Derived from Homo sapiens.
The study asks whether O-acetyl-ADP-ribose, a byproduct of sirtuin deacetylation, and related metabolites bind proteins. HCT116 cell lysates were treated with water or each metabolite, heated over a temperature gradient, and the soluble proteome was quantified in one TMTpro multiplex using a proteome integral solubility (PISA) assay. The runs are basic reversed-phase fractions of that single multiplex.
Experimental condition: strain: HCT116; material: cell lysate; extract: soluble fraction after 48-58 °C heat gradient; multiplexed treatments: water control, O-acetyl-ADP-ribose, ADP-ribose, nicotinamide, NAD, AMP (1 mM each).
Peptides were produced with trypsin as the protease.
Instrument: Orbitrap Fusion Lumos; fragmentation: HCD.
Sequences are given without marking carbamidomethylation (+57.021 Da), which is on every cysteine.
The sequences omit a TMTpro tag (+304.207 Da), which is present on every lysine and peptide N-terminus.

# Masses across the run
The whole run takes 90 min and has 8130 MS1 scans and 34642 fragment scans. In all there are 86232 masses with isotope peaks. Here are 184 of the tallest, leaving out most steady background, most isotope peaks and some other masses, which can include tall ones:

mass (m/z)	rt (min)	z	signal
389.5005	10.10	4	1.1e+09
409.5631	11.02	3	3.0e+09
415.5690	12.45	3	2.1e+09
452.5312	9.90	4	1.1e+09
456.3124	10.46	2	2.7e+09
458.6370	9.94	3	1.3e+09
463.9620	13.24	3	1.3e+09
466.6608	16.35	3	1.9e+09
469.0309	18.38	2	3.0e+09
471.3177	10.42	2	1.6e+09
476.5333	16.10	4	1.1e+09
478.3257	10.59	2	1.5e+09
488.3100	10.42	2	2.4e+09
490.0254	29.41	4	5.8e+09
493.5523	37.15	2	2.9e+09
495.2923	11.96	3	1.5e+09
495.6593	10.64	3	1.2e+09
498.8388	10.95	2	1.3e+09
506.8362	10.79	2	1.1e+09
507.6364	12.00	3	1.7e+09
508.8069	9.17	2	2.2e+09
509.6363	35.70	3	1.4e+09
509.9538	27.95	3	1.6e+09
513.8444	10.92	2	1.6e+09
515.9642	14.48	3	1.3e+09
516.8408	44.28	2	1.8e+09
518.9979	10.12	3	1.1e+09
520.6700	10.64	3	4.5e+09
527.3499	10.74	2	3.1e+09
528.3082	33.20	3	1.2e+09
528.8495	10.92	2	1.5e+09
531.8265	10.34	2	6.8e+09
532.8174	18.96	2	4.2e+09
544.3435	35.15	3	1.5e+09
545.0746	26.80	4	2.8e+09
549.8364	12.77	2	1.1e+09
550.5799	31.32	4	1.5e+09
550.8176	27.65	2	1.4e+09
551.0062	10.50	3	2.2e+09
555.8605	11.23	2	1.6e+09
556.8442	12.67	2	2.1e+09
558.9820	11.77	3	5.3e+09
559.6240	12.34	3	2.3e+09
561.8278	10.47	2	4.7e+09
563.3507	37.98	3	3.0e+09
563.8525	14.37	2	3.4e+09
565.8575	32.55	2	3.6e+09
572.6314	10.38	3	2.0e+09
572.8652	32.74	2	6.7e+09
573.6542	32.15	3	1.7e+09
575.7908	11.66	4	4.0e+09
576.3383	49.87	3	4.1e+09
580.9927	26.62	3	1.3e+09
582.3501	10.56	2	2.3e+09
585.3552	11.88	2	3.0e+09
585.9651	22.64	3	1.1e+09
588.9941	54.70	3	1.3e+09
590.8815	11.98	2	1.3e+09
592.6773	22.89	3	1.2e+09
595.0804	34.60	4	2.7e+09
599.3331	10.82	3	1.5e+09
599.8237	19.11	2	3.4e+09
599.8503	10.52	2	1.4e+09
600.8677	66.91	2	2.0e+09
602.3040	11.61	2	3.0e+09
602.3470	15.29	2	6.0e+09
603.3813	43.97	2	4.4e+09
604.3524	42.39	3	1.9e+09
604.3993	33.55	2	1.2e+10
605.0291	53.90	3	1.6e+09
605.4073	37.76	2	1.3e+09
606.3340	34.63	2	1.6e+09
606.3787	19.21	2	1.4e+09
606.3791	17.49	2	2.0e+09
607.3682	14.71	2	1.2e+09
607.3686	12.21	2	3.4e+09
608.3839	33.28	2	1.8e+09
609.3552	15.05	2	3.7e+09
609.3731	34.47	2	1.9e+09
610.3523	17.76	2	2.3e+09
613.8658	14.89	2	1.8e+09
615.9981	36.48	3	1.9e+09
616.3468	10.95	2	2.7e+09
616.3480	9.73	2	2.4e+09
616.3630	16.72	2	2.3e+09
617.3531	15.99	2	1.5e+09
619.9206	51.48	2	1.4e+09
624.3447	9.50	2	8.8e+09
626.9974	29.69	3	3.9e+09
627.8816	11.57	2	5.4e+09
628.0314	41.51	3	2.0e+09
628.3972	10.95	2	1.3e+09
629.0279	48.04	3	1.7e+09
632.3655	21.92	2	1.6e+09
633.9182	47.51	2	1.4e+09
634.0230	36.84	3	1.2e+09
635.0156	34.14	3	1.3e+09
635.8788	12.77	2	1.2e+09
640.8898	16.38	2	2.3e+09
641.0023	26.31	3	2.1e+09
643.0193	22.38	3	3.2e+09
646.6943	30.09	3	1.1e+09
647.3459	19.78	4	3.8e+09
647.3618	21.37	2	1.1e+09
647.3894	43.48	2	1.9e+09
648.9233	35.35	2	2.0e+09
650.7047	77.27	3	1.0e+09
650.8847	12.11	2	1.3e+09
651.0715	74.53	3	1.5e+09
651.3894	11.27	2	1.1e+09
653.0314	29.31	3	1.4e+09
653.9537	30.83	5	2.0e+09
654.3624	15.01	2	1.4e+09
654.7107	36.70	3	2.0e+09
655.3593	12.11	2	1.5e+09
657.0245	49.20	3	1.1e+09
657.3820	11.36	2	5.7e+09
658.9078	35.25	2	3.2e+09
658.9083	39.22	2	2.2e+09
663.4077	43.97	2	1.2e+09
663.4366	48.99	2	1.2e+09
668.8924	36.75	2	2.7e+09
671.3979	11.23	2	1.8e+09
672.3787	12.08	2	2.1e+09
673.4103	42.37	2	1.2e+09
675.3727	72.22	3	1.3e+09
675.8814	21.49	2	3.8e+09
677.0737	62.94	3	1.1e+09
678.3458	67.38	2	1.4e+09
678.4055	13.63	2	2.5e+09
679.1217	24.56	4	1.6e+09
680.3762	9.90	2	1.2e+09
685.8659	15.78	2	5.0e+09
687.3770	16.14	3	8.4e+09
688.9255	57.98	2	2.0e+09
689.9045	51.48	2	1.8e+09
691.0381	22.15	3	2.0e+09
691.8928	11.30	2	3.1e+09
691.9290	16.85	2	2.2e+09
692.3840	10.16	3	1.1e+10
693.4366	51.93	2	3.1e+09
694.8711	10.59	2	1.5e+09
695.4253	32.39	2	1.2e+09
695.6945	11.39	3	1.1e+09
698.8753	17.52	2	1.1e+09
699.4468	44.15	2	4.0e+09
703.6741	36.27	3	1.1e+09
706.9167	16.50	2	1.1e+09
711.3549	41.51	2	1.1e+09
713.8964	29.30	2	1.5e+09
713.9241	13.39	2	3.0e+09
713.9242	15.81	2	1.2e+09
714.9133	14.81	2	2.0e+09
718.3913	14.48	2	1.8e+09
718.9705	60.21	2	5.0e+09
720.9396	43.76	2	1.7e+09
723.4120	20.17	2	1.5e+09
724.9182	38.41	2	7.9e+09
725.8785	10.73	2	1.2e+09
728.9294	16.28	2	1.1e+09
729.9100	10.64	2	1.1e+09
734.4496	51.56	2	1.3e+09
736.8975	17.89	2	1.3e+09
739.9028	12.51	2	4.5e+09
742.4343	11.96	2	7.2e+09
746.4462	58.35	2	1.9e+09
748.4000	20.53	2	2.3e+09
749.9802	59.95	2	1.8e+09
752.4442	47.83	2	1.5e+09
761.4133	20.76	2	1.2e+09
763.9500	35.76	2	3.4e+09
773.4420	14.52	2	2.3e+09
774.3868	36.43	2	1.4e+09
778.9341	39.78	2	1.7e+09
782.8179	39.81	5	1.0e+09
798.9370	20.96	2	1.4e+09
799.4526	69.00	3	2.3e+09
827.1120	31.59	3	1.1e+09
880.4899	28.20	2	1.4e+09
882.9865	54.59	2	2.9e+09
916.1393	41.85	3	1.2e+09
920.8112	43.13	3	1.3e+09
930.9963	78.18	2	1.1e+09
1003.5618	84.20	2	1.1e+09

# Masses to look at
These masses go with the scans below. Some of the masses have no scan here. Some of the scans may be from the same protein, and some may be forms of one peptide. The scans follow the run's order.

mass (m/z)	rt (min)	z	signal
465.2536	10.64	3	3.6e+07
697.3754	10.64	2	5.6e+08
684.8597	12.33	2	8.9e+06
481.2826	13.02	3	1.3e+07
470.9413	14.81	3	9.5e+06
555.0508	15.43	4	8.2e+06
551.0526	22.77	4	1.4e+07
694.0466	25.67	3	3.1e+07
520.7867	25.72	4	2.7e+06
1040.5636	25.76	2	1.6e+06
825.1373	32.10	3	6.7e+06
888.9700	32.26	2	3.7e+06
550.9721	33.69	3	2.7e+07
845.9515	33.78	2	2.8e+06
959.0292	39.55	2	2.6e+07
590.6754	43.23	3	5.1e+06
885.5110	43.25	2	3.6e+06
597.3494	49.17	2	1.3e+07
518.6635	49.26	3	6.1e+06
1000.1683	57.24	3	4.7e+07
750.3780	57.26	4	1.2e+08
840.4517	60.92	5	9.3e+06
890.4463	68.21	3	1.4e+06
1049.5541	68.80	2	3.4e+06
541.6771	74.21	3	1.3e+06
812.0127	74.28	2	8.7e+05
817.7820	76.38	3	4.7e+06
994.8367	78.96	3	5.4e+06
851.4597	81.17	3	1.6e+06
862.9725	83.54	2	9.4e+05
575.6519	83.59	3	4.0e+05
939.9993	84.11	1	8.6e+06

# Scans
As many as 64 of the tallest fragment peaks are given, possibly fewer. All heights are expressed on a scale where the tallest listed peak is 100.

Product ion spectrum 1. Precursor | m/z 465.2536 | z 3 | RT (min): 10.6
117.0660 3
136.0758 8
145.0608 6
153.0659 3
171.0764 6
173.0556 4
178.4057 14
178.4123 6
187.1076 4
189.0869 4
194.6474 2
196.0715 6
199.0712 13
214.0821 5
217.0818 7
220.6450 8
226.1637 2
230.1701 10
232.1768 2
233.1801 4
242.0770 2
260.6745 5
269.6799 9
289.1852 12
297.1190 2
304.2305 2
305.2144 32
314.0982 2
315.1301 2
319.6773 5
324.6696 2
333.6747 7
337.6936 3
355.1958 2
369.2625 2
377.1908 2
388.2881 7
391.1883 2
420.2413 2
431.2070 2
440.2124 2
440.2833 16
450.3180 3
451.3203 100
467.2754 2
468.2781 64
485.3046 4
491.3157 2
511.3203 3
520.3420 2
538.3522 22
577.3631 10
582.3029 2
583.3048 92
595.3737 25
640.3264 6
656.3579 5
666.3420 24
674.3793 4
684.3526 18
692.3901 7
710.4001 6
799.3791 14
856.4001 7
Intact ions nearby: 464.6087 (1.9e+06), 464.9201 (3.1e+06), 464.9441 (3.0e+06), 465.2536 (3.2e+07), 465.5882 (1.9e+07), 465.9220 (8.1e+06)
Proposed peptide: YDTDGSK
Confidence in the match: 0.99
Protein: Actin-related protein 3 (ACTR3, P61158)
Matched peaks: 117.0660: int(GS-CO) | 136.0758: imm(Y) | 145.0608: int(GS) | 173.0556: int(DG) | 189.0869: int(DT-CO) | 199.0712: int(DT-H2O) | 217.0818: int(DT) | 226.1637: y1^2+ | 260.6745: y2-H2O^2+ | 269.6799: y2^2+ | 289.1852: y3-H2O^2+ | 305.2144: whole tag | 440.2833: a1 | 451.3203: y1 | 468.2781: b1 | 520.3420: y2-H2O | 538.3522: y2 | 577.3631: y3-H2O | 583.3048: b2 | 595.3737: y3 | 656.3579: a3 | 666.3420: b3-H2O | 684.3526: b3 | 692.3901: y4-H2O | 710.4001: y4 | 799.3791: b4 | 856.4001: b5

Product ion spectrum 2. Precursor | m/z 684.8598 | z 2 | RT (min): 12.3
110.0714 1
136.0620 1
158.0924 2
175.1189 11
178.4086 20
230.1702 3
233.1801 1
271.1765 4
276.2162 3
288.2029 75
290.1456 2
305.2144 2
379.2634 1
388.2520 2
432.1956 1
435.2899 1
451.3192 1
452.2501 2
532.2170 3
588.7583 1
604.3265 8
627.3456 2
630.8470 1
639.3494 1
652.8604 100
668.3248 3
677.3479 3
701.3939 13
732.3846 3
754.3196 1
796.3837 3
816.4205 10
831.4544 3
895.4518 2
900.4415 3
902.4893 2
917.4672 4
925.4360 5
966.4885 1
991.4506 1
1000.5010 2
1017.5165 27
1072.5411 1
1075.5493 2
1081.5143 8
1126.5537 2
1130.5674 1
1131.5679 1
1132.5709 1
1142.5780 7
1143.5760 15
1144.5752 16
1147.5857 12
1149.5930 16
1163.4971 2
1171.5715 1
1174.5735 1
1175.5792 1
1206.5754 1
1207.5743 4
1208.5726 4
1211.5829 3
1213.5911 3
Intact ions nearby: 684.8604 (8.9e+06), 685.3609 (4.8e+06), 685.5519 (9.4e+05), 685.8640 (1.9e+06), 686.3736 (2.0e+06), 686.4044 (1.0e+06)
Proposed peptide: M[Oxidation]TDQVADLR
Confidence in the match: 0.99
Protein: Vinculin (VCL, P18206)
Matched peaks: 158.0924: y1-NH3 | 175.1189: y1 | 271.1765: y2-NH3 | 288.2029: y2 | 305.2144: whole tag | 452.2501: b1 | 604.3265: b3-CH4SO | 652.8604: p-CH4SO^2+ | 668.3248: b3 | 701.3939: y6 | 732.3846: b4-CH4SO | 796.3837: b4 | 816.4205: y7 | 831.4544: b5-CH4SO | 895.4518: b5 | 900.4415: y8-NH3 | 902.4893: b6-CH4SO | 917.4672: y8 | 966.4885: b6 | 1017.5165: b7-CH4SO | 1081.5143: b7

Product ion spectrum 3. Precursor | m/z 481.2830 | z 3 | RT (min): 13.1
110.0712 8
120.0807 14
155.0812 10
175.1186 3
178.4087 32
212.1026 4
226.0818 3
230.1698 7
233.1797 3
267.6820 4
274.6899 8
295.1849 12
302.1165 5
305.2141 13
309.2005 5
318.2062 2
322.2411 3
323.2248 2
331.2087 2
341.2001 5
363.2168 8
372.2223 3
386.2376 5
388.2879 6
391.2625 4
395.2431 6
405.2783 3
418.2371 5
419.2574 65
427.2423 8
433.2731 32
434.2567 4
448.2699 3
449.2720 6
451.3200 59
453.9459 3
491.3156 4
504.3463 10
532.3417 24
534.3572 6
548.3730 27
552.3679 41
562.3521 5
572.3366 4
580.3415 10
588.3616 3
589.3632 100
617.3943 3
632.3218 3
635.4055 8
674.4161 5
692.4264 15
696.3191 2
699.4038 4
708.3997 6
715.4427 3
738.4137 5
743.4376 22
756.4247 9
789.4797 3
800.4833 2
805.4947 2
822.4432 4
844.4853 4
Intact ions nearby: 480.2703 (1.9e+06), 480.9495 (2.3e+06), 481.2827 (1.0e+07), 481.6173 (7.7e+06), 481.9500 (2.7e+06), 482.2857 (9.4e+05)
Proposed peptide: NLGPGM[Oxidation]TK
Confidence in the match: 0.99
Protein: Vinculin (VCL, P18206)
Matched peaks: 155.0812: int(GP) | 212.1026: int(GPG) | 267.6820: y2-H2O^2+ | 302.1165: int(PGM[Oxidation]) | 305.2141: whole tag | 341.2001: y3-H2O^2+ | 391.2625: a1 | 395.2431: y5-CH4SO^2+ | 418.2371: y5-H2O^2+ | 419.2574: b1 | 427.2423: y5^2+ | 451.3200: y1 | 504.3463: a2 | 532.3417: b2 | 534.3572: y2-H2O | 552.3679: y2 | 572.3366: b3-NH3 | 589.3632: b3 | 635.4055: y3-CH4SO | 692.4264: y4-CH4SO | 699.4038: y3 | 715.4427: a5 | 738.4137: y4-H2O | 743.4376: b5 | 756.4247: y4 | 789.4797: y5-CH4SO

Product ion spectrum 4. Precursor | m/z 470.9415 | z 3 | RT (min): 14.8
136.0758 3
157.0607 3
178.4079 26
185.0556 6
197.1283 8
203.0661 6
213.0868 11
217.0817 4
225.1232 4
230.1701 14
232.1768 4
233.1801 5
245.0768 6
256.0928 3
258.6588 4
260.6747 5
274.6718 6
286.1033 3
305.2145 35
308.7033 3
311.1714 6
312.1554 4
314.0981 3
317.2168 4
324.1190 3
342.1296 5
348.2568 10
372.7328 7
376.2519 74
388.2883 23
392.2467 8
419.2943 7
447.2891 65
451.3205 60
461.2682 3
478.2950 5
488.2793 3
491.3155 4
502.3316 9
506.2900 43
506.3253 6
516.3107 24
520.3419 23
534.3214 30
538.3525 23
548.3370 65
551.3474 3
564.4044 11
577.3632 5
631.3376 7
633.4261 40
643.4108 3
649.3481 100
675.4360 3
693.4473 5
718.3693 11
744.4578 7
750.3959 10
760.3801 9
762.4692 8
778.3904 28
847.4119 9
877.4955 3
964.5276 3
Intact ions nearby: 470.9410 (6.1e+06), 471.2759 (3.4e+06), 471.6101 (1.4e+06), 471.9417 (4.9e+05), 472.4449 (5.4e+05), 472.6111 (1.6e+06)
Proposed peptide: AASDELS[Dehydrated]K
Confidence in the match: 0.90
Protein: Vinculin (VCL, P18206)
Matched peaks: 185.0556: int(SD-H2O) | 203.0661: int(SD) | 217.0817: int(DE-CO) | 245.0768: int(DE) | 260.6747: y2^2+ | 305.2145: whole tag | 308.7033: y3-NH3^2+ | 312.1554: int(ELS[Dehydrated]) | 317.2168: y3^2+ | 348.2568: a1 | 372.7328: y4-H2O^2+ | 376.2519: b1 | 419.2943: a2 | 447.2891: b2 | 451.3205: y1 | 502.3316: y2-H2O | 506.3253: a3 | 516.3107: b3-H2O | 520.3419: y2 | 534.3214: b3 | 631.3376: b4-H2O | 633.4261: y3 | 649.3481: b4 | 744.4578: y4-H2O | 750.3959: a5 | 760.3801: b5-H2O | 762.4692: y4 | 778.3904: b5 | 877.4955: y5 | 964.5276: y6

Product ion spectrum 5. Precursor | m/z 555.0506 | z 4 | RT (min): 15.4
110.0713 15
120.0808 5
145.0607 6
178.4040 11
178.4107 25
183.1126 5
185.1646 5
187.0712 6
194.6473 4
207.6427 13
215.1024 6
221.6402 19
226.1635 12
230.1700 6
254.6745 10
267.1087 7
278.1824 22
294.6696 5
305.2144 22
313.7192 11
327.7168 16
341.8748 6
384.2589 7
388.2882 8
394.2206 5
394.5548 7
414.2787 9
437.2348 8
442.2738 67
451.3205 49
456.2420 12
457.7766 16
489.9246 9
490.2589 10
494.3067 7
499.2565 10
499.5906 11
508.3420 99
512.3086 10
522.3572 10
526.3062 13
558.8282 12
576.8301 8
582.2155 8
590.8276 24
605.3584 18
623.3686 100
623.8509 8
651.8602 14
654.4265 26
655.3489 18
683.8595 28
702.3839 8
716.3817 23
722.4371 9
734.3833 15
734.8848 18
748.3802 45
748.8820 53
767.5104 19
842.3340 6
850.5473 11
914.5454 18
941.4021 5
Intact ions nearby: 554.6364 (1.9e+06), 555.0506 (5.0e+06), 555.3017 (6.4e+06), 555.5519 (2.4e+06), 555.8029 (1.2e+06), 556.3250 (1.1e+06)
Proposed peptide: HLVIM[Oxidation]HEEGEVDGK
Confidence in the match: 0.99
Protein: Vinculin (VCL, P18206)
Matched peaks: 110.0713: imm(H) | 187.0712: int(EG) | 215.1024: int(VD) | 221.6402: b1^2+ | 226.1635: y1^2+ | 254.6745: y2^2+ | 267.1087: int(HE) | 278.1824: b2^2+ | 305.2144: whole tag | 327.7168: b3^2+ | 384.2589: b4^2+ | 394.2206: b7^3+ | 394.5548: b7^3+ isotope | 414.2787: a1 | 437.2348: b8^3+ | 442.2738: b1 | 451.3205: y1 | 456.2420: b9^3+ | 457.7766: b5^2+ | 499.2565: b10^3+ | 499.5906: b10^3+ isotope | 508.3420: y2 | 526.3062: b6^2+ | 590.8276: b7^2+ | 605.3584: y3-H2O | 623.3686: y3 | 654.4265: b3 | 655.3489: b8^2+ | 683.8595: b9^2+ | 722.4371: y4 | 748.3802: b10^2+ | 748.8820: b10^2+ isotope | 767.5104: b4 | 850.5473: b5-CH4SO | 914.5454: b5

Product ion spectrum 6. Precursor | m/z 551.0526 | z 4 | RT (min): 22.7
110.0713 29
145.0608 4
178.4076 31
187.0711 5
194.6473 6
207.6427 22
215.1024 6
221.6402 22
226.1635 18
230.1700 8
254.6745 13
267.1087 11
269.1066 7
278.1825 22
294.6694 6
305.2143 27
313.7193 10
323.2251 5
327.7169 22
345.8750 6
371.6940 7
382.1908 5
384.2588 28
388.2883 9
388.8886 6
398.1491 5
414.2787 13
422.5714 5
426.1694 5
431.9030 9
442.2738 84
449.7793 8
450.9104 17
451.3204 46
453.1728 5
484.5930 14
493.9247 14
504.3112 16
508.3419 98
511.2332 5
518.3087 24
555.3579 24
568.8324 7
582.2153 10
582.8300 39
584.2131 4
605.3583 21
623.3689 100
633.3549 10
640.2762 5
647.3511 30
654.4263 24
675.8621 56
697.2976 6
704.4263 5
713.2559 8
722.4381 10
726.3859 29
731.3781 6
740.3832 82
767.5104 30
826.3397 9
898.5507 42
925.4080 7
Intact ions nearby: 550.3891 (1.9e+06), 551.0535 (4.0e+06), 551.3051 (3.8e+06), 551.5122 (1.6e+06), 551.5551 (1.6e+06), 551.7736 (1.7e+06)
Compared with scan 5, this peptide measures about 15.99 Da lighter. Shared peaks include that scan's b4, b4^2+, y1, y1^2+, y2, y2^2+, y3 and y4. Shifted by that mass, divided by the ion's charge: that scan's b5 to 898.5507, b5^2+ to 449.7793, b6^2+ to 518.3087, b7^2+ to 582.8300, b7^3+ to 388.8886.
Proposed peptide: HLVIMHEEGEVDGK
Confidence in the match: 0.99
Protein: Vinculin (VCL, P18206)
Matched peaks: 110.0713: imm(H) | 187.0711: int(EG) | 215.1024: int(VD) | 221.6402: b1^2+ | 226.1635: y1^2+ | 254.6745: y2^2+ | 267.1087: int(HE) | 269.1066: int(MH) | 278.1825: b2^2+ | 305.2143: whole tag | 327.7169: b3^2+ | 345.8750: b6^3+ | 382.1908: int(IMH) | 384.2588: b4^2+ | 388.8886: b7^3+ | 398.1491: int(MHE) | 414.2787: a1 | 431.9030: b8^3+ | 442.2738: b1 | 449.7793: b5^2+ | 450.9104: b9^3+ | 451.3204: y1 | 453.1728: int(HEEG) | 493.9247: b10^3+ | 508.3419: y2 | 511.2332: int(IMHE) | 518.3087: b6^2+ | 555.3579: b2 | 582.8300: b7^2+ | 605.3583: y3-H2O | 623.3689: y3 | 647.3511: b8^2+ | 654.4263: b3 | 675.8621: b9^2+ | 704.4263: y4-H2O | 722.4381: y4 | 731.3781: b10-H2O^2+ | 740.3832: b10^2+ | 767.5104: b4 | 898.5507: b5

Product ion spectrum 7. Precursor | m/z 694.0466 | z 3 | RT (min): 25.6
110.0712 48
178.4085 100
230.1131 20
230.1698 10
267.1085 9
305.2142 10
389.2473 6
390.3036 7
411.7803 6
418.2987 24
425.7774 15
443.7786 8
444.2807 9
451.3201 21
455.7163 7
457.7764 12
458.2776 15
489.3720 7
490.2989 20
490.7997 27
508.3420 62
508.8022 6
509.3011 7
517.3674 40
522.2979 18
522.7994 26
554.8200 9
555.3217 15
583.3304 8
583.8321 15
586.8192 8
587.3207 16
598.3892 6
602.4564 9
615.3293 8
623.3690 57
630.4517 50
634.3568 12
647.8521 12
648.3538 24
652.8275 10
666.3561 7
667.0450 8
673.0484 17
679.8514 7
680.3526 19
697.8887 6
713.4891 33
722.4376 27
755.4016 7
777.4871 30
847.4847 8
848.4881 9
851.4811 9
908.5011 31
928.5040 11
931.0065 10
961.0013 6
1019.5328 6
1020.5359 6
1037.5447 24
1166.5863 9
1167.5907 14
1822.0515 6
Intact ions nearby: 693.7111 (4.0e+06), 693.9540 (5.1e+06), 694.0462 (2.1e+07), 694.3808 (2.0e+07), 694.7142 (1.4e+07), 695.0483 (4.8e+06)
Against scan 5, the neutral mass is about 137.06 Da lighter. Shared peaks include scan 5's y1, y2, y3 and y4. Shifted by that mass, divided by the ion's charge: scan 5's b3 to 517.3674 (b2 here), b4 to 630.4517 (b3 here), b5 to 777.4871 (b4 here), b6^2+ to 457.7764 (b5^2+ here), b7^2+ to 522.2979 (b6^2+ here).
Proposed peptide: LVIM[Oxidation]HEEGEVDGK
Confidence in the match: 0.99
Protein: Vinculin (VCL, P18206)
Matched peaks: 110.0712: imm(H) | 267.1085: int(HE) | 305.2142: whole tag | 390.3036: a1 | 418.2987: b1 | 451.3201: y1 | 457.7764: b5^2+ | 489.3720: a2 | 508.3420: y2 | 517.3674: b2 | 522.2979: b6^2+ | 586.8192: b7^2+ | 602.4564: a3 | 615.3293: b8^2+ | 623.3690: y3 | 630.4517: b3 | 679.8514: b9^2+ | 713.4891: b4-CH4SO | 722.4376: y4 | 777.4871: b4 | 851.4811: y5 | 908.5011: y6 | 1019.5328: y7-H2O | 1020.5359: y7-H2O isotope | 1037.5447: y7 | 1166.5863: y8

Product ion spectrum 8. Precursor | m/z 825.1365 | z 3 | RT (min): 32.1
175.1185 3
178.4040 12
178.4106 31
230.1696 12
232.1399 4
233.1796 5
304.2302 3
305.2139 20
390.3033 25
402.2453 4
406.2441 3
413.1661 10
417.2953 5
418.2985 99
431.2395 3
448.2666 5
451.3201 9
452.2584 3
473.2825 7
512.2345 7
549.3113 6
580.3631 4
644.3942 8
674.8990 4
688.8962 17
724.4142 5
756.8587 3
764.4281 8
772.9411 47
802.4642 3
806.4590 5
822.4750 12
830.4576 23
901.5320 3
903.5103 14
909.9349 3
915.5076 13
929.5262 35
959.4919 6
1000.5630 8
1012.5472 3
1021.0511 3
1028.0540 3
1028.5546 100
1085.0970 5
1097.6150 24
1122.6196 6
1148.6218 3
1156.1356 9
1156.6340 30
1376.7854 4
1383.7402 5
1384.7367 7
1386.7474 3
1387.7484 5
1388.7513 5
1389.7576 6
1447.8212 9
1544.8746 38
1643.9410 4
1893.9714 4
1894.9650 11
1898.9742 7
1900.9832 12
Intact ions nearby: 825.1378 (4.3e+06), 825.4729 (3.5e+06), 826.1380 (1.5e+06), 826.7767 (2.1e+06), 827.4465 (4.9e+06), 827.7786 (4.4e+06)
Proposed peptide: LPEGEVPPPRPPPPEEK
Confidence in the match: 0.99
Protein: Vinculin (VCL, P18206)
Matched peaks: 305.2139: whole tag | 390.3033: a1 | 413.1661: int(PEGE) | 418.2985: b1 | 448.2666: int(PPPR) | 451.3201: y1 | 452.2584: y5^2+ | 512.2345: int(PEGEV) | 549.3113: y7^2+ | 580.3631: y2 | 644.3942: b3 | 688.8962: b10^2+ | 724.4142: y10^2+ | 764.4281: y11-NH3^2+ | 772.9411: y11^2+ | 802.4642: a5 | 806.4590: y4 | 822.4750: y12^2+ | 830.4576: b5 | 901.5320: a6 | 903.5103: y5 | 915.5076: y14^2+ | 929.5262: b6 | 1000.5630: y6 | 1028.5546: y16^2+ | 1097.6150: y7 | 1376.7854: b10 | 1447.8212: y10 | 1544.8746: y11 | 1643.9410: y12

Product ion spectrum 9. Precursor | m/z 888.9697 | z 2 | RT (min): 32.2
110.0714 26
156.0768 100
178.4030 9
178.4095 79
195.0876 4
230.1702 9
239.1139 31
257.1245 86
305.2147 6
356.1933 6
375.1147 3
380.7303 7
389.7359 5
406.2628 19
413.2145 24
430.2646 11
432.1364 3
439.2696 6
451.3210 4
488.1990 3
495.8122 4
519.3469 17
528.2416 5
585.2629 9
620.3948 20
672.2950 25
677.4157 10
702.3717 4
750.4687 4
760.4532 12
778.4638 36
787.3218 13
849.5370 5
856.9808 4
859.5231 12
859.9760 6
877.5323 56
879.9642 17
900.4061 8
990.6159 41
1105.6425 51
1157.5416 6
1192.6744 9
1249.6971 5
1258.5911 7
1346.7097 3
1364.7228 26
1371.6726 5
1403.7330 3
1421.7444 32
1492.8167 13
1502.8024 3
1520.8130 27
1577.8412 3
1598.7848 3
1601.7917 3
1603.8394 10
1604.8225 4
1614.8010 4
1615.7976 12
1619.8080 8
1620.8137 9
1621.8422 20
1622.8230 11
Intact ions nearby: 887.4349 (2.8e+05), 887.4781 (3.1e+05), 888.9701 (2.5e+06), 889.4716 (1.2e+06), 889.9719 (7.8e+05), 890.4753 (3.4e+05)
Proposed peptide: TLTGTVIDSGDGVTH
Confidence in the match: 0.99
Protein: Actin-related protein 3 (ACTR3, P61158)
Matched peaks: 110.0714: imm(H) | 156.0768: y1 | 239.1139: y2-H2O | 257.1245: y2 | 305.2147: whole tag | 356.1933: y3 | 375.1147: int(DSGD) | 406.2628: b1 | 413.2145: y4 | 519.3469: b2 | 528.2416: y5 | 585.2629: y6 | 620.3948: b3 | 672.2950: y7 | 677.4157: b4 | 750.4687: a5 | 760.4532: b5-H2O | 778.4638: b5 | 787.3218: y8 | 849.5370: a6 | 859.5231: b6-H2O | 877.5323: b6 | 879.9642: p-H2O^2+ | 900.4061: y9 | 990.6159: b7 | 1105.6425: b8 | 1157.5416: y12 | 1192.6744: b9 | 1249.6971: b10 | 1258.5911: y13 | 1346.7097: b11-H2O | 1364.7228: b11 | 1371.6726: y14 | 1403.7330: b12-H2O | 1421.7444: b12 | 1492.8167: a13 | 1502.8024: b13-H2O | 1520.8130: b13 | 1603.8394: b14-H2O

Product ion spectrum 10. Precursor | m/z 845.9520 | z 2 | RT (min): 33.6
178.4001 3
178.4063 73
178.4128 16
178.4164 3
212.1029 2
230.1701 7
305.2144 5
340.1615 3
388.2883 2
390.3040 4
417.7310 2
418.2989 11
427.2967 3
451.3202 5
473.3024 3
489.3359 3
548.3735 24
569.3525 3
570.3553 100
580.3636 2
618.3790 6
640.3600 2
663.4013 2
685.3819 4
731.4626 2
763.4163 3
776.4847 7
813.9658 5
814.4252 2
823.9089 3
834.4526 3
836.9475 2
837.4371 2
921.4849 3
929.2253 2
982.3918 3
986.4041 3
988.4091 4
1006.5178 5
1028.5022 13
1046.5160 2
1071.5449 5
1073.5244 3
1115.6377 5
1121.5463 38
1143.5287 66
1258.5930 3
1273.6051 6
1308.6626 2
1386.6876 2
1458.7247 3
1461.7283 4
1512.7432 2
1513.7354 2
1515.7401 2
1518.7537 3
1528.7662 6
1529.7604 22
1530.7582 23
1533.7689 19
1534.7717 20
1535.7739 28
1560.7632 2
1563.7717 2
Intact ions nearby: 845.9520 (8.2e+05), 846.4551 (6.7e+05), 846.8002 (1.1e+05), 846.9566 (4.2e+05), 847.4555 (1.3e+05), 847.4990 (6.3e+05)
Proposed peptide: IAELCDDPK and a sodium ion in place of a proton (+21.982 Da), position not fixed by the fragments
Confidence in the match: 0.90
Protein: Vinculin (VCL, P18206)
Matched peaks: 305.2144: whole tag | 390.3040: a1 | 418.2989: b1 | 451.3202: y1 | 489.3359: b2 | 548.3735: y2 | 618.3790: b3 | 663.4013: y3 | 731.4626: b4 | 836.9475: p-H2O^2+ | 837.4371: p-NH3^2+ | 1028.5022: b6 | 1073.5244: y6 | 1143.5287: b7 | 1273.6051: y8

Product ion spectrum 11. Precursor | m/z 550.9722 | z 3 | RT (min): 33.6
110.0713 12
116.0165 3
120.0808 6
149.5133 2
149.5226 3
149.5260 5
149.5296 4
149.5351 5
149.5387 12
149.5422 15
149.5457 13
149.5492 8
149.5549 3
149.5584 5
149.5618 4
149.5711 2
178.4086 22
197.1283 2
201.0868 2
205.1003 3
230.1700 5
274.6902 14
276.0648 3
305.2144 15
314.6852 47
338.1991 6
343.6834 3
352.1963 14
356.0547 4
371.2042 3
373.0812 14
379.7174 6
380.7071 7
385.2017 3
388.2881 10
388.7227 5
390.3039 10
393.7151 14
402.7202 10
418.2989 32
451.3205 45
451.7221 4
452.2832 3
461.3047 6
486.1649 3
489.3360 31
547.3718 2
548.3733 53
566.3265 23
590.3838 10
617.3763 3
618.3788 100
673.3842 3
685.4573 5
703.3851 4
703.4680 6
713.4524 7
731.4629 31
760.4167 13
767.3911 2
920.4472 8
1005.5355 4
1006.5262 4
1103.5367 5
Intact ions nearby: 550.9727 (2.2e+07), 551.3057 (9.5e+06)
Relative to scan 10, the neutral mass is about 39.99 Da lighter. The peaks in common include scan 10's b1, b2, b3, b4, y1 and y2. Shifted by that mass: scan 10's b7 to 1103.5367.
Proposed peptide: IAELCDD[Dehydrated]PK
Confidence in the match: 0.75
Next best: IAELCD[Dehydrated]DPK 0.15
Protein: Vinculin (VCL, P18206)
Matched peaks for the leading candidate: 201.0868: int(AE) | 274.6902: y2^2+ | 276.0648: int(CD) | 305.2144: whole tag | 314.6852: y3-NH3^2+ | 373.0812: int(CDD[Dehydrated]) | 390.3039: a1 | 418.2989: b1 | 451.3205: y1 | 451.7221: y5-H2O^2+ | 486.1649: int(LCDD[Dehydrated]) | 489.3360: b2 | 548.3733: y2 | 590.3838: a3 | 618.3788: b3 | 703.4680: a4 | 713.4524: b4-H2O | 731.4629: b4 | 760.4167: y4 | 920.4472: y5 | 1006.5262: b6 | 1103.5367: b7

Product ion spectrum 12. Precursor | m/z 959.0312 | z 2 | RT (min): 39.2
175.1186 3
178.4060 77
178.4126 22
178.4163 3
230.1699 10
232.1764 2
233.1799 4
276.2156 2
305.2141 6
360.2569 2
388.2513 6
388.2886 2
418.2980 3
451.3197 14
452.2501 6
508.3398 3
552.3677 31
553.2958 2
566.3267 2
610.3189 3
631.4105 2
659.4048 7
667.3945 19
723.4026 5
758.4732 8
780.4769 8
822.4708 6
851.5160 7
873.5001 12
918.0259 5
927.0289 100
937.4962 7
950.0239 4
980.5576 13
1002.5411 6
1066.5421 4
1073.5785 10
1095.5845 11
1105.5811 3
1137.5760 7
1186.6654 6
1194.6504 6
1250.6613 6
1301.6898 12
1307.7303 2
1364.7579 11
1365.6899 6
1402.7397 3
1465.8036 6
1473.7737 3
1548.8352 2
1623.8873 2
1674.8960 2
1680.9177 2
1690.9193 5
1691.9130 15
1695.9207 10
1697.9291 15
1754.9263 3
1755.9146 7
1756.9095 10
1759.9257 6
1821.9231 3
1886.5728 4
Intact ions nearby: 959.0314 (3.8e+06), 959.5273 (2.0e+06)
Proposed peptide: M[Oxidation]TGLVDEAIDTK
Confidence in the match: 0.99
Protein: Vinculin (VCL, P18206)
Matched peaks: 305.2141: whole tag | 451.3197: y1 | 452.2501: b1 | 552.3677: y2 | 553.2958: b2 | 610.3189: b3 | 659.4048: b4-CH4SO | 667.3945: y3 | 723.4026: b4 | 758.4732: b5-CH4SO | 780.4769: y4 | 822.4708: b5 | 851.5160: y5 | 873.5001: b6-CH4SO | 927.0289: p-CH4SO^2+ | 937.4962: b6 | 950.0239: p-H2O^2+ | 980.5576: y6 | 1002.5411: b7-CH4SO | 1066.5421: b7 | 1073.5785: b8-CH4SO | 1095.5845: y7 | 1137.5760: b8 | 1186.6654: b9-CH4SO | 1194.6504: y8 | 1250.6613: b9 | 1301.6898: b10-CH4SO | 1307.7303: y9 | 1364.7579: y10 | 1365.6899: b10 | 1402.7397: b11-CH4SO | 1465.8036: y11

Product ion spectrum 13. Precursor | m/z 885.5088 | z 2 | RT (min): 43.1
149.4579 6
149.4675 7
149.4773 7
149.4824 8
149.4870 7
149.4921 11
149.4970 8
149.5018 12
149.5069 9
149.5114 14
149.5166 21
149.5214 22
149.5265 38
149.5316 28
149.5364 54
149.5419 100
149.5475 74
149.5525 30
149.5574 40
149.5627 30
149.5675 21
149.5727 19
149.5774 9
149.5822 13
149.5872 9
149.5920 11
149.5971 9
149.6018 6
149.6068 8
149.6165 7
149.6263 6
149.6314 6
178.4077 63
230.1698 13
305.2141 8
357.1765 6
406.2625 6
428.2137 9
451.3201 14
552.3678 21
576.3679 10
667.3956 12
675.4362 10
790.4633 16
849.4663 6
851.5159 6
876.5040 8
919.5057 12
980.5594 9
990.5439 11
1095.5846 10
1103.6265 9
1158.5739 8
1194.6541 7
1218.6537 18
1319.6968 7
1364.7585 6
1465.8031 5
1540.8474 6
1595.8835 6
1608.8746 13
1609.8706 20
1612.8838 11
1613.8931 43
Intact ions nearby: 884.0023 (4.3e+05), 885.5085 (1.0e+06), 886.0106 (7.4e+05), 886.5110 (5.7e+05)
Compared with scan 12, the neutral mass is about 147.04 Da lighter. Shared peaks include that scan's y1, y2, y3, y5, y6, y7, y8 and y10. Moved by the same mass: that scan's b4 to 576.3679 (b3 here), b5 to 675.4362 (b4 here), b6 to 790.4633 (b5 here), b7 to 919.5057 (b6 here), b8 to 990.5439 (b7 here).
Proposed peptide: TGLVDEAIDTK
Confidence in the match: 0.99
Protein: Vinculin (VCL, P18206)
Matched peaks: 305.2141: whole tag | 406.2625: b1 | 451.3201: y1 | 552.3678: y2 | 576.3679: b3 | 667.3956: y3 | 675.4362: b4 | 790.4633: b5 | 851.5159: y5 | 876.5040: p-H2O^2+ | 919.5057: b6 | 980.5594: y6 | 990.5439: b7 | 1095.5846: y7 | 1103.6265: b8 | 1194.6541: y8 | 1218.6537: b9 | 1319.6968: b10 | 1364.7585: y10

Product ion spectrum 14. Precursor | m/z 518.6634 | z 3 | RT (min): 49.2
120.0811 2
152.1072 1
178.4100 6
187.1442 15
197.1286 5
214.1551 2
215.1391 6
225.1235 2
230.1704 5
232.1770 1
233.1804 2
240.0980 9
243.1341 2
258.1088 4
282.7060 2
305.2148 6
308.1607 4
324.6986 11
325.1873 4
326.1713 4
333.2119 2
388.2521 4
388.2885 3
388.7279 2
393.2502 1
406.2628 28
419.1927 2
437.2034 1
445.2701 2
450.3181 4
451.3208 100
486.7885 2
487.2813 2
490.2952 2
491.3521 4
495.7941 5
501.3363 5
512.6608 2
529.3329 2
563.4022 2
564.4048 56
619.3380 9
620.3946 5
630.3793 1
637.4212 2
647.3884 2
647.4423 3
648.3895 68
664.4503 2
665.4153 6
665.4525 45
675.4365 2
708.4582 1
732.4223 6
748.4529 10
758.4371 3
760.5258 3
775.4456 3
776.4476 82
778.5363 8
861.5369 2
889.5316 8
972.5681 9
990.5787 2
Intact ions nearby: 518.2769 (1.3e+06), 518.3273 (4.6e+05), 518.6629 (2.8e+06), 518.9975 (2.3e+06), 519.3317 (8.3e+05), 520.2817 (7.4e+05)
Proposed peptide: TIEQLTLK
Confidence in the match: 0.99
Protein: Rho guanine nucleotide exchange factor 11 (ARHGEF11, O15085)
Matched peaks: 187.1442: int(LT-CO) | 197.1286: int(LT-H2O) | 215.1391: int(LT) | 225.1235: int(IE-H2O) | 240.0980: int(EQ-H2O) | 243.1341: int(IE) | 258.1088: int(EQ) | 282.7060: y2^2+ | 305.2148: whole tag | 406.2628: b1 | 451.3208: y1 | 491.3521: a2 | 501.3363: b2-H2O | 512.6608: p-H2O^3+ | 564.4048: y2 | 620.3946: a3 | 630.3793: b3-H2O | 647.4423: y3-H2O | 648.3895: b3 | 665.4525: y3 | 748.4529: a4 | 758.4371: b4-H2O | 760.5258: y4-H2O | 776.4476: b4 | 778.5363: y4 | 861.5369: a5 | 889.5316: b5 | 972.5681: b6-H2O | 990.5787: b6

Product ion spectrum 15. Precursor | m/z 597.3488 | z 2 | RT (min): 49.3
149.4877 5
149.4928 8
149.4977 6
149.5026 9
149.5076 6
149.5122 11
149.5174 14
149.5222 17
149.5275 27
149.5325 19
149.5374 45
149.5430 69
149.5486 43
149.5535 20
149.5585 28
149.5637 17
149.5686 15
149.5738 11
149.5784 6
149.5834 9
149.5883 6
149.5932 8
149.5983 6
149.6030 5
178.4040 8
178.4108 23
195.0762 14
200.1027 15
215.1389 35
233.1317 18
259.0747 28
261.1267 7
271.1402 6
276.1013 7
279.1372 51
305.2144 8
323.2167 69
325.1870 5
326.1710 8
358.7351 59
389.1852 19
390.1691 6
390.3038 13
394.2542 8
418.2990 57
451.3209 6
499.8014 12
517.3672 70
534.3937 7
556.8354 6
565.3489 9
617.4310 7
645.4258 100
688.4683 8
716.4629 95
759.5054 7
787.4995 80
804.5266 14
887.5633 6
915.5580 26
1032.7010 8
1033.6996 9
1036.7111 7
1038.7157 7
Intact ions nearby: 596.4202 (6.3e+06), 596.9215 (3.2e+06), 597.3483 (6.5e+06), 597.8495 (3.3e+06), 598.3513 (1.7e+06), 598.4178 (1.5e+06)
Proposed peptide: LVQAAQM[Oxidation]L
Confidence in the match: 0.99
Protein: Vinculin (VCL, P18206)
Matched peaks: 215.1389: y2-CH4SO | 261.1267: y2-H2O | 271.1402: int(QAA) | 279.1372: y2 | 305.2144: whole tag | 389.1852: y3-H2O | 390.1691: y3-NH3 | 390.3038: a1 | 418.2990: b1 | 517.3672: b2 | 565.3489: p-CH4SO^2+ | 617.4310: a3 | 645.4258: b3 | 688.4683: a4 | 716.4629: b4 | 759.5054: a5 | 787.4995: b5 | 887.5633: a6 | 915.5580: b6

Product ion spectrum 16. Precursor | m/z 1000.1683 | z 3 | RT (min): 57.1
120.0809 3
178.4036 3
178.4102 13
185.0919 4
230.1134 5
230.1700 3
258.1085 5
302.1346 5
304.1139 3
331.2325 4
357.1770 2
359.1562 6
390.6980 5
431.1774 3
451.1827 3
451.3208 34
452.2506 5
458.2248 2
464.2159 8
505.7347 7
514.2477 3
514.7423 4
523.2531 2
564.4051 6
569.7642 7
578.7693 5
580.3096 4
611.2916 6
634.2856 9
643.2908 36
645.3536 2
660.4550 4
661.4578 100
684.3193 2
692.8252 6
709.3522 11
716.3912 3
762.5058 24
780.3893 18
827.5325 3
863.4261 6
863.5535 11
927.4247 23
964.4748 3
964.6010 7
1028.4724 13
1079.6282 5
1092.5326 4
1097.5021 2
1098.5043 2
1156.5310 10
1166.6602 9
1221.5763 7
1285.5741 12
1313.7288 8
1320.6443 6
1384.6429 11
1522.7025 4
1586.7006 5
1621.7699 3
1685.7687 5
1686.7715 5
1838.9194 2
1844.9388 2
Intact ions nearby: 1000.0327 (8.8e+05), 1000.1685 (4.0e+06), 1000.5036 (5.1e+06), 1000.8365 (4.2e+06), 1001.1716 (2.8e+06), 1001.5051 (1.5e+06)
Proposed peptide: M[Oxidation]QEAM[Oxidation]TQEVSDVFSDTTTPIK
Confidence in the match: 0.99
Protein: Vinculin (VCL, P18206)
Matched peaks: 120.0809: imm(F) | 230.1134: int(TQ) | 258.1085: int(QE) | 302.1346: int(VSD) | 304.1139: int(SDT) | 331.2325: y3^2+ | 357.1770: int(QEV) | 359.1562: int(TQE) | 431.1774: int(EVSD) | 451.1827: int(FSDT) | 451.3208: y1 | 452.2506: b1 | 458.2248: int(TQEV) | 564.4051: y2 | 580.3096: b2 | 645.3536: b3-CH4SO | 661.4578: y3 | 709.3522: b3 | 716.3912: b4-CH4SO | 762.5058: y4 | 780.3893: b4 | 863.4261: b5-CH4SO | 863.5535: y5 | 927.4247: b5 | 964.4748: b6-CH4SO | 964.6010: y6 | 1028.4724: b6 | 1079.6282: y7 | 1092.5326: b7-CH4SO | 1156.5310: b7 | 1166.6602: y8 | 1221.5763: b8-CH4SO | 1285.5741: b8 | 1313.7288: y9 | 1320.6443: b9-CH4SO | 1384.6429: b9 | 1522.7025: b11-CH4SO | 1586.7006: b11 | 1621.7699: b12-CH4SO | 1685.7687: b12 | 1686.7715: b12 isotope

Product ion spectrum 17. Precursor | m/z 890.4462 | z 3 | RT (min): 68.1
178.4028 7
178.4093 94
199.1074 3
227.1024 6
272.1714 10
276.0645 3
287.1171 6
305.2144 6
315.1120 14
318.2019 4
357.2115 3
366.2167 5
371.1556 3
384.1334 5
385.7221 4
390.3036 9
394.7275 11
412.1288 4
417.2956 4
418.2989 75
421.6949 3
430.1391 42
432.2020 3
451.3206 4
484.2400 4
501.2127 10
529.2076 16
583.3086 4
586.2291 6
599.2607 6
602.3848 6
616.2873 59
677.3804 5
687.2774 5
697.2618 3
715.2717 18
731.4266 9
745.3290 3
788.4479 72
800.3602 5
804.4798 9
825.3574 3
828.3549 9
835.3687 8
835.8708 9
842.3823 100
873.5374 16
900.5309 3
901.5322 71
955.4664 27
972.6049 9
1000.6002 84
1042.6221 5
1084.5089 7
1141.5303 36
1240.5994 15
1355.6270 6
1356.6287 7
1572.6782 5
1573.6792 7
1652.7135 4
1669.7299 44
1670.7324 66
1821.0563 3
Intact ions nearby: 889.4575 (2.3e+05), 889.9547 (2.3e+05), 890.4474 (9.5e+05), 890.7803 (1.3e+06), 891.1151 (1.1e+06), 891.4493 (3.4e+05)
Proposed peptide: LPSEGLVPGCDVGELPEPSCPR
Confidence in the match: 0.99
Protein: Isoform 5 of Zinc finger protein 74 (ZNF74, Q16587-5)
Matched peaks: 199.1074: int(PE-CO) | 227.1024: int(PE) | 272.1714: y2 | 276.0645: int(CD) | 305.2144: whole tag | 315.1120: int(PGC) | 371.1556: int(PSEG) | 390.3036: a1 | 418.2989: b1 | 421.6949: y7^2+ | 430.1391: int(PGCD) | 432.2020: y3 | 484.2400: int(PSEGL) | 529.2076: int(PGCDV) | 583.3086: int(PSEGLV) | 586.2291: int(PGCDVG) | 599.2607: y5-NH3 | 602.3848: b3 | 616.2873: y5 | 731.4266: b4 | 745.3290: y6 | 788.4479: b5 | 825.3574: y7-NH3 | 835.3687: y15^2+ | 835.8708: y15^2+ isotope | 842.3823: y7 | 873.5374: a6 | 901.5322: b6 | 955.4664: y8 | 972.6049: a7 | 1000.6002: b7 | 1084.5089: y9 | 1141.5303: y10 | 1240.5994: y11 | 1355.6270: y12 | 1356.6287: y12 isotope | 1572.6782: y14 | 1573.6792: y14 isotope | 1652.7135: y15-NH3 | 1669.7299: y15 | 1670.7324: y15 isotope

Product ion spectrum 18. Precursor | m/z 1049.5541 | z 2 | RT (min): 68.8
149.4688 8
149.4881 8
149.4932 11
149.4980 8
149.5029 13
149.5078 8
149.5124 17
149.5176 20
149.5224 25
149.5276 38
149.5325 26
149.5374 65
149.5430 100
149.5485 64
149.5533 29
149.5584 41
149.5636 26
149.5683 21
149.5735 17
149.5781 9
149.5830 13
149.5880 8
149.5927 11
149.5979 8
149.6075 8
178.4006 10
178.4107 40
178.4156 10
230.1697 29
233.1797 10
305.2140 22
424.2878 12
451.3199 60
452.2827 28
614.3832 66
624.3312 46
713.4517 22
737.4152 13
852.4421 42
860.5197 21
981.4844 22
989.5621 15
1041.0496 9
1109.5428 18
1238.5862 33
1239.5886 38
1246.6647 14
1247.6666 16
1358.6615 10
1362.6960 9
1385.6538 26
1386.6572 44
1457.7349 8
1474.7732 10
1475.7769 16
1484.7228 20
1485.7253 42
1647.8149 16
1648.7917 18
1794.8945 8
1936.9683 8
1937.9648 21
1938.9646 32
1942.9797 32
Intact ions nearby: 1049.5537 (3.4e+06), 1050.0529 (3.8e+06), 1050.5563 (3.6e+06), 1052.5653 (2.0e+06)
Proposed peptide: FGDLDEQEFVYK
Confidence in the match: 0.99
Protein: Dedicator of cytokinesis protein 7 (DOCK7, Q96N67) (or a close relative)
Matched peaks: 305.2140: whole tag | 424.2878: a1 | 451.3199: y1 | 452.2827: b1 | 614.3832: y2 | 624.3312: b3 | 713.4517: y3 | 737.4152: b4 | 852.4421: b5 | 860.5197: y4 | 981.4844: b6 | 989.5621: y5 | 1109.5428: b7 | 1238.5862: b8 | 1239.5886: b8 isotope | 1246.6647: y7 | 1247.6666: y7 isotope | 1385.6538: b9 | 1474.7732: y9 | 1475.7769: y9 isotope | 1484.7228: b10

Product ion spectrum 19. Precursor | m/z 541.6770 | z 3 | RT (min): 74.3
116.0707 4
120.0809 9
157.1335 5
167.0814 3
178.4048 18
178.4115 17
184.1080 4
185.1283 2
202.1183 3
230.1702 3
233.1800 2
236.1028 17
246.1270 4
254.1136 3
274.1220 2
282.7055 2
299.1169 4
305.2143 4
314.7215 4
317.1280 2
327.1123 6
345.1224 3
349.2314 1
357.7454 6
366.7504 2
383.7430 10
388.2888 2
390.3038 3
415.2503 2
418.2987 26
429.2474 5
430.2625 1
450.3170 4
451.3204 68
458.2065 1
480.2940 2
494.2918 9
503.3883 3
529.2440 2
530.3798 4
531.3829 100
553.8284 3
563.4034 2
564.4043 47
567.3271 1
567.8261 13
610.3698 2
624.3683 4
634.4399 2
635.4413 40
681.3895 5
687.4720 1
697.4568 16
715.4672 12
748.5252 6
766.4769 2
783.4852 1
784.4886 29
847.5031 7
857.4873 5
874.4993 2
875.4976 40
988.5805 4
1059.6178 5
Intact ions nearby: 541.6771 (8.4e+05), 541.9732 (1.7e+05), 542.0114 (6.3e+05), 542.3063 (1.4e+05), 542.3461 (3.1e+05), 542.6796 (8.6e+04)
Proposed peptide: IIPSCIAIK
Confidence in the match: 0.99
Protein: Actin-related protein 3 (ACTR3, P61158)
Matched peaks: 157.1335: int(IA-CO) | 185.1283: int(IA) | 246.1270: int(CI-CO) | 274.1220: int(CI) | 282.7055: y2^2+ | 305.2143: whole tag | 327.1123: int(PSC-H2O) | 345.1224: int(PSC) | 390.3038: a1 | 418.2987: b1 | 451.3204: y1 | 458.2065: int(IPSC) | 503.3883: a2 | 529.2440: int(PSCIA) | 531.3829: b2 | 564.4043: y2 | 635.4413: y3 | 687.4720: a4 | 697.4568: b4-H2O | 715.4672: b4 | 748.5252: y4 | 847.5031: a5 | 857.4873: b5-H2O | 875.4976: b5 | 988.5805: b6 | 1059.6178: b7

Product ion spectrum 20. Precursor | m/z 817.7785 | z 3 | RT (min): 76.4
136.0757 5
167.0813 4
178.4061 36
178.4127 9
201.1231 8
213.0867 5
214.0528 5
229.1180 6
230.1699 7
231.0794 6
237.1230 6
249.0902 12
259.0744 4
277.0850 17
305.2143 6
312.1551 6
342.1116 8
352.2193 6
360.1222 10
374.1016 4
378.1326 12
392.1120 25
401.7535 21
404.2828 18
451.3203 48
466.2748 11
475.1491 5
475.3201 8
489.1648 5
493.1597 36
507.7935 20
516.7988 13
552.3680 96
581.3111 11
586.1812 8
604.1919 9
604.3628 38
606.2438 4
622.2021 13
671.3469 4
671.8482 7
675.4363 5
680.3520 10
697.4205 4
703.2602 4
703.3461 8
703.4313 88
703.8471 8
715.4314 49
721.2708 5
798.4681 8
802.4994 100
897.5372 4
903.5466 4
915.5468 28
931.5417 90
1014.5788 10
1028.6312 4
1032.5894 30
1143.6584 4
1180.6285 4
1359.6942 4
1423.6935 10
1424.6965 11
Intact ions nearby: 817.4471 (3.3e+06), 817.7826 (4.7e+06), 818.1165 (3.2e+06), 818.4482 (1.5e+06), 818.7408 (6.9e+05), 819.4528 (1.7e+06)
Proposed peptide: VAEVVETM[Oxidation]EDLVTYTK
Confidence in the match: 0.99
Protein: Vinculin (VCL, P18206)
Matched peaks: 136.0757: imm(Y) | 201.1231: int(VT) | 229.1180: int(EV) | 231.0794: int(TM[Oxidation]-H2O) | 249.0902: int(TM[Oxidation]) | 259.0744: int(M[Oxidation]E-H2O) | 277.0850: int(M[Oxidation]E) | 305.2143: whole tag | 360.1222: int(ETM[Oxidation]-H2O) | 374.1016: int(M[Oxidation]ED-H2O) | 378.1326: int(ETM[Oxidation]) | 392.1120: int(M[Oxidation]ED) | 404.2828: b1 | 451.3203: y1 | 475.3201: b2 | 493.1597: int(TM[Oxidation]ED) | 552.3680: y2 | 604.3628: b3 | 675.4363: a4 | 697.4205: y3-H2O | 703.4313: b4 | 715.4314: y3 | 798.4681: y4-H2O | 802.4994: b5 | 897.5372: y5-H2O | 903.5466: a6 | 915.5468: y5 | 931.5417: b6 | 1014.5788: b7-H2O | 1028.6312: y6 | 1032.5894: b7 | 1143.6584: y7 | 1359.6942: b10-CH4SO | 1423.6935: b10 | 1424.6965: b10 isotope

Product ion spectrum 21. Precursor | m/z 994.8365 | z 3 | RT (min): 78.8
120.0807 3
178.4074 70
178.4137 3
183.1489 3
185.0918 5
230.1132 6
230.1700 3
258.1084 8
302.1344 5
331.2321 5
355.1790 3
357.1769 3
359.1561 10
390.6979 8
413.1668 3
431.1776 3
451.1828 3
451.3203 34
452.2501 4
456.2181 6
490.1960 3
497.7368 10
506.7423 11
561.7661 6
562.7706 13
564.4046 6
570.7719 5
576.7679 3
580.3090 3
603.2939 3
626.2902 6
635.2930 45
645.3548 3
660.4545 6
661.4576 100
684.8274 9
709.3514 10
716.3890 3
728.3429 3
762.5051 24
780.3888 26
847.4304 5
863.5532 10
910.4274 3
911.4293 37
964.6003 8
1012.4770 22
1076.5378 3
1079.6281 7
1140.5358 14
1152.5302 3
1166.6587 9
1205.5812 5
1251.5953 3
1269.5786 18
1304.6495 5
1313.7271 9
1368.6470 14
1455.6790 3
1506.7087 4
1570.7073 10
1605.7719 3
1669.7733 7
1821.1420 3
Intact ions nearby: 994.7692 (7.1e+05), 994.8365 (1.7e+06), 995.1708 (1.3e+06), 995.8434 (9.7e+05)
Against scan 16, this peptide measures about 16.00 Da lighter. Recurring here: scan 16's y3, y3^2+, y4, y5, y6, y7, y8 and y9. Shifted by that mass: that scan's b5 to 911.4293, b6 to 1012.4770, b7 to 1140.5358, b8 to 1269.5786, b9 to 1368.6470.
Proposed peptide: M[Oxidation]QEAMTQEVSDVFSDTTTPIK
Confidence in the match: 0.99
Protein: Vinculin (VCL, P18206)
Matched peaks: 120.0807: imm(F) | 230.1132: int(TQ) | 258.1084: int(QE) | 302.1344: int(VSD) | 331.2321: y3^2+ | 357.1769: int(QEV) | 359.1561: int(TQE) | 431.1776: int(EVSD) | 451.1828: int(FSDT) | 451.3203: y1 | 452.2501: b1 | 490.1960: int(MTQE) | 564.4046: y2 | 580.3090: b2 | 645.3548: b3-CH4SO | 661.4576: y3 | 709.3514: b3 | 716.3890: b4-CH4SO | 762.5051: y4 | 780.3888: b4 | 847.4304: b5-CH4SO | 863.5532: y5 | 911.4293: b5 | 964.6003: y6 | 1012.4770: b6 | 1076.5378: b7-CH4SO | 1079.6281: y7 | 1140.5358: b7 | 1166.6587: y8 | 1205.5812: b8-CH4SO | 1269.5786: b8 | 1304.6495: b9-CH4SO | 1313.7271: y9 | 1368.6470: b9 | 1455.6790: b10 | 1506.7087: b11-CH4SO | 1570.7073: b11 | 1605.7719: b12-CH4SO | 1669.7733: b12

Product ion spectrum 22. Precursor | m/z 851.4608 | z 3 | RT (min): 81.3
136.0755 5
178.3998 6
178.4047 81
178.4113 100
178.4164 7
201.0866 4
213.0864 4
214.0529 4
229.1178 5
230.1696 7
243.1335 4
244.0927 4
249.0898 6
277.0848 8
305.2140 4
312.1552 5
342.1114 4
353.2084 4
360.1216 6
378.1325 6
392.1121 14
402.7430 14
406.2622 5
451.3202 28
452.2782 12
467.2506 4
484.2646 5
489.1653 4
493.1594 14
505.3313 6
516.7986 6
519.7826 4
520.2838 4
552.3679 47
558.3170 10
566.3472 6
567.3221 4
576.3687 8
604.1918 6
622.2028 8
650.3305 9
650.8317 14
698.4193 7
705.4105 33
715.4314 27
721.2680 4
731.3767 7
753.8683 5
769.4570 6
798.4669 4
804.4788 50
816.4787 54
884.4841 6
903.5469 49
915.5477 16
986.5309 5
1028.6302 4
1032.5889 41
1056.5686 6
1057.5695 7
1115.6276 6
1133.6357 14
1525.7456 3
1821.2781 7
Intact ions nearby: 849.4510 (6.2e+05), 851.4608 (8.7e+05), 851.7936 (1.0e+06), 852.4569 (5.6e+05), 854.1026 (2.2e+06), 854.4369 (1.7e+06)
Relative to scan 20, this peptide measures about 101.05 Da heavier. Recurring here: that scan's y1, y2, y3, y5 and y6. Moved by the same mass: scan 20's b1 to 505.3313 (b2 here), b2 to 576.3687 (b3 here), b3 to 705.4105 (b4 here), b4 to 804.4788 (b5 here), b5 to 903.5469 (b6 here).
Proposed peptide: TVAEVVETM[Oxidation]EDLVTYTK
Confidence in the match: 0.99
Protein: Vinculin (VCL, P18206)
Matched peaks: 136.0755: imm(Y) | 201.0866: int(AE) | 229.1178: int(EV) | 249.0898: int(TM[Oxidation]) | 277.0848: int(M[Oxidation]E) | 305.2140: whole tag | 360.1216: int(ETM[Oxidation]-H2O) | 378.1325: int(ETM[Oxidation]) | 392.1121: int(M[Oxidation]ED) | 406.2622: b1 | 451.3202: y1 | 493.1594: int(TM[Oxidation]ED) | 505.3313: b2 | 552.3679: y2 | 576.3687: b3 | 705.4105: b4 | 715.4314: y3 | 798.4669: y4-H2O | 804.4788: b5 | 816.4787: y4 | 903.5469: b6 | 915.5477: y5 | 1028.6302: y6 | 1032.5889: b7 | 1115.6276: b8-H2O | 1133.6357: b8

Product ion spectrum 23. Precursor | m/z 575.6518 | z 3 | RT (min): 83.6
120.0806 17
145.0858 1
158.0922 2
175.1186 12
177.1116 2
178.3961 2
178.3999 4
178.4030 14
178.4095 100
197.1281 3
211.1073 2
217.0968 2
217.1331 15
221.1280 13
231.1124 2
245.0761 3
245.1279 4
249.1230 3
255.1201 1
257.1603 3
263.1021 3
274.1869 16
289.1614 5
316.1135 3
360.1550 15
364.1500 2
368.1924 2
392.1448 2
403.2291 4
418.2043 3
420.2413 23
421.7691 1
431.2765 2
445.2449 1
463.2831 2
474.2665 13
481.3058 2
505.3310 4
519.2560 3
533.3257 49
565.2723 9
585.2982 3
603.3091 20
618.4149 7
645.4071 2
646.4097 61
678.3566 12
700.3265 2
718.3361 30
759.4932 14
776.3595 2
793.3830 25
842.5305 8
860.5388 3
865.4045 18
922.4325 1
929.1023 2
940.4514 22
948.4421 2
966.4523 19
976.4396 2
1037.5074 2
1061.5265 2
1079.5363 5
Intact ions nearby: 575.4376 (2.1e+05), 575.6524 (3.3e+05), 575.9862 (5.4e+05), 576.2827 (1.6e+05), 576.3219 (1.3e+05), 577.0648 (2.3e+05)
Proposed peptide: DLLLTFDEAEVR
Confidence in the match: 0.99
Protein: Vinculin (VCL, P18206)
Matched peaks: 120.0806: imm(F) | 158.0922: y1-NH3 | 175.1186: y1 | 221.1280: int(TF-CO) | 231.1124: int(TF-H2O) | 245.0761: int(DE) | 249.1230: int(TF) | 257.1603: y2-NH3 | 263.1021: int(FD) | 274.1869: y2 | 316.1135: int(DEA) | 364.1500: int(TFD) | 392.1448: int(FDE) | 403.2291: y3 | 420.2413: b1 | 474.2665: y4 | 505.3310: a2 | 533.3257: b2 | 585.2982: y5-H2O | 603.3091: y5 | 618.4149: a3 | 646.4097: b3 | 700.3265: y6-H2O | 718.3361: y6 | 759.4932: b4 | 842.5305: b5-H2O | 860.5388: b5 | 865.4045: y7 | 948.4421: y8-H2O | 966.4523: y8 | 1061.5265: y9-H2O | 1079.5363: y9

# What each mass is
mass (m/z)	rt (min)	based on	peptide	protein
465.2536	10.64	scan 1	YDTDGSK	ACTR3
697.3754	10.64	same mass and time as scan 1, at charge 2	YDTDGSK	ACTR3
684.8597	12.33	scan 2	M[Oxidation]TDQVADLR	VCL
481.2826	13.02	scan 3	NLGPGM[Oxidation]TK	VCL
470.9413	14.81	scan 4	AASDELS[Dehydrated]K	VCL
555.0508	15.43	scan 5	HLVIM[Oxidation]HEEGEVDGK	VCL
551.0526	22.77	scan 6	HLVIMHEEGEVDGK	VCL
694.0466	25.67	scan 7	LVIM[Oxidation]HEEGEVDGK	VCL
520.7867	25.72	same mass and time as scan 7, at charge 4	LVIM[Oxidation]HEEGEVDGK	VCL
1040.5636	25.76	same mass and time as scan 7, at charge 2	LVIM[Oxidation]HEEGEVDGK	VCL
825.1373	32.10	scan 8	LPEGEVPPPRPPPPEEK	VCL
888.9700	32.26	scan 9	TLTGTVIDSGDGVTH	ACTR3
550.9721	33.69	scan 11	IAELCDD[Dehydrated]PK (site uncertain)	VCL
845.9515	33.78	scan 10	IAELCDDPK + a sodium ion in place of a proton (+21.982 Da) (site open)	VCL
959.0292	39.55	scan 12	M[Oxidation]TGLVDEAIDTK	VCL
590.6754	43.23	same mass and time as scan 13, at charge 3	TGLVDEAIDTK	VCL
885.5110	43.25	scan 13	TGLVDEAIDTK	VCL
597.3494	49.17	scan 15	LVQAAQM[Oxidation]L	VCL
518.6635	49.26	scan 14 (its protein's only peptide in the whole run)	TIEQLTLK	ARHGEF11 (rests on one peptide)
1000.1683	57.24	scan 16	M[Oxidation]QEAM[Oxidation]TQEVSDVFSDTTTPIK	VCL
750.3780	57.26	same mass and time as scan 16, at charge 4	M[Oxidation]QEAM[Oxidation]TQEVSDVFSDTTTPIK	VCL
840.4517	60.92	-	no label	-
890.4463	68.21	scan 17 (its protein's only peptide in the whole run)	LPSEGLVPGCDVGELPEPSCPR	ZNF74 (rests on one peptide)
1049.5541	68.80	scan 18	FGDLDEQEFVYK	DOCK7 (or a close relative)
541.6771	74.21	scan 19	IIPSCIAIK	ACTR3
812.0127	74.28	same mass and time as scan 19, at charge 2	IIPSCIAIK	ACTR3
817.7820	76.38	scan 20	VAEVVETM[Oxidation]EDLVTYTK	VCL
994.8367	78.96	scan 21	M[Oxidation]QEAMTQEVSDVFSDTTTPIK	VCL
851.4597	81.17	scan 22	TVAEVVETM[Oxidation]EDLVTYTK	VCL
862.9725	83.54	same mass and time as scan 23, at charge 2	DLLLTFDEAEVR	VCL
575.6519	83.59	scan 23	DLLLTFDEAEVR	VCL
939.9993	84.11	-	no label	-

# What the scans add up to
- Scans 1, 9 and 19: 3 peptides of Actin-related protein 3 (ACTR3, P61158). These scans cover residues 30-38, 162-176 and 245-251 of its 418 residues.
- Scans 2, 3, 4, 5, 6, 7, 8, 10, 11, 12, 13, 15, 16, 20, 21, 22 and 23: 14 peptides of Vinculin (VCL, P18206). These scans cover residues 22-35, 88-95, 121-132, 146-170, 331-339, 418-426, 587-607, 709-720, 785-792 and 865-881 of its 1134 residues.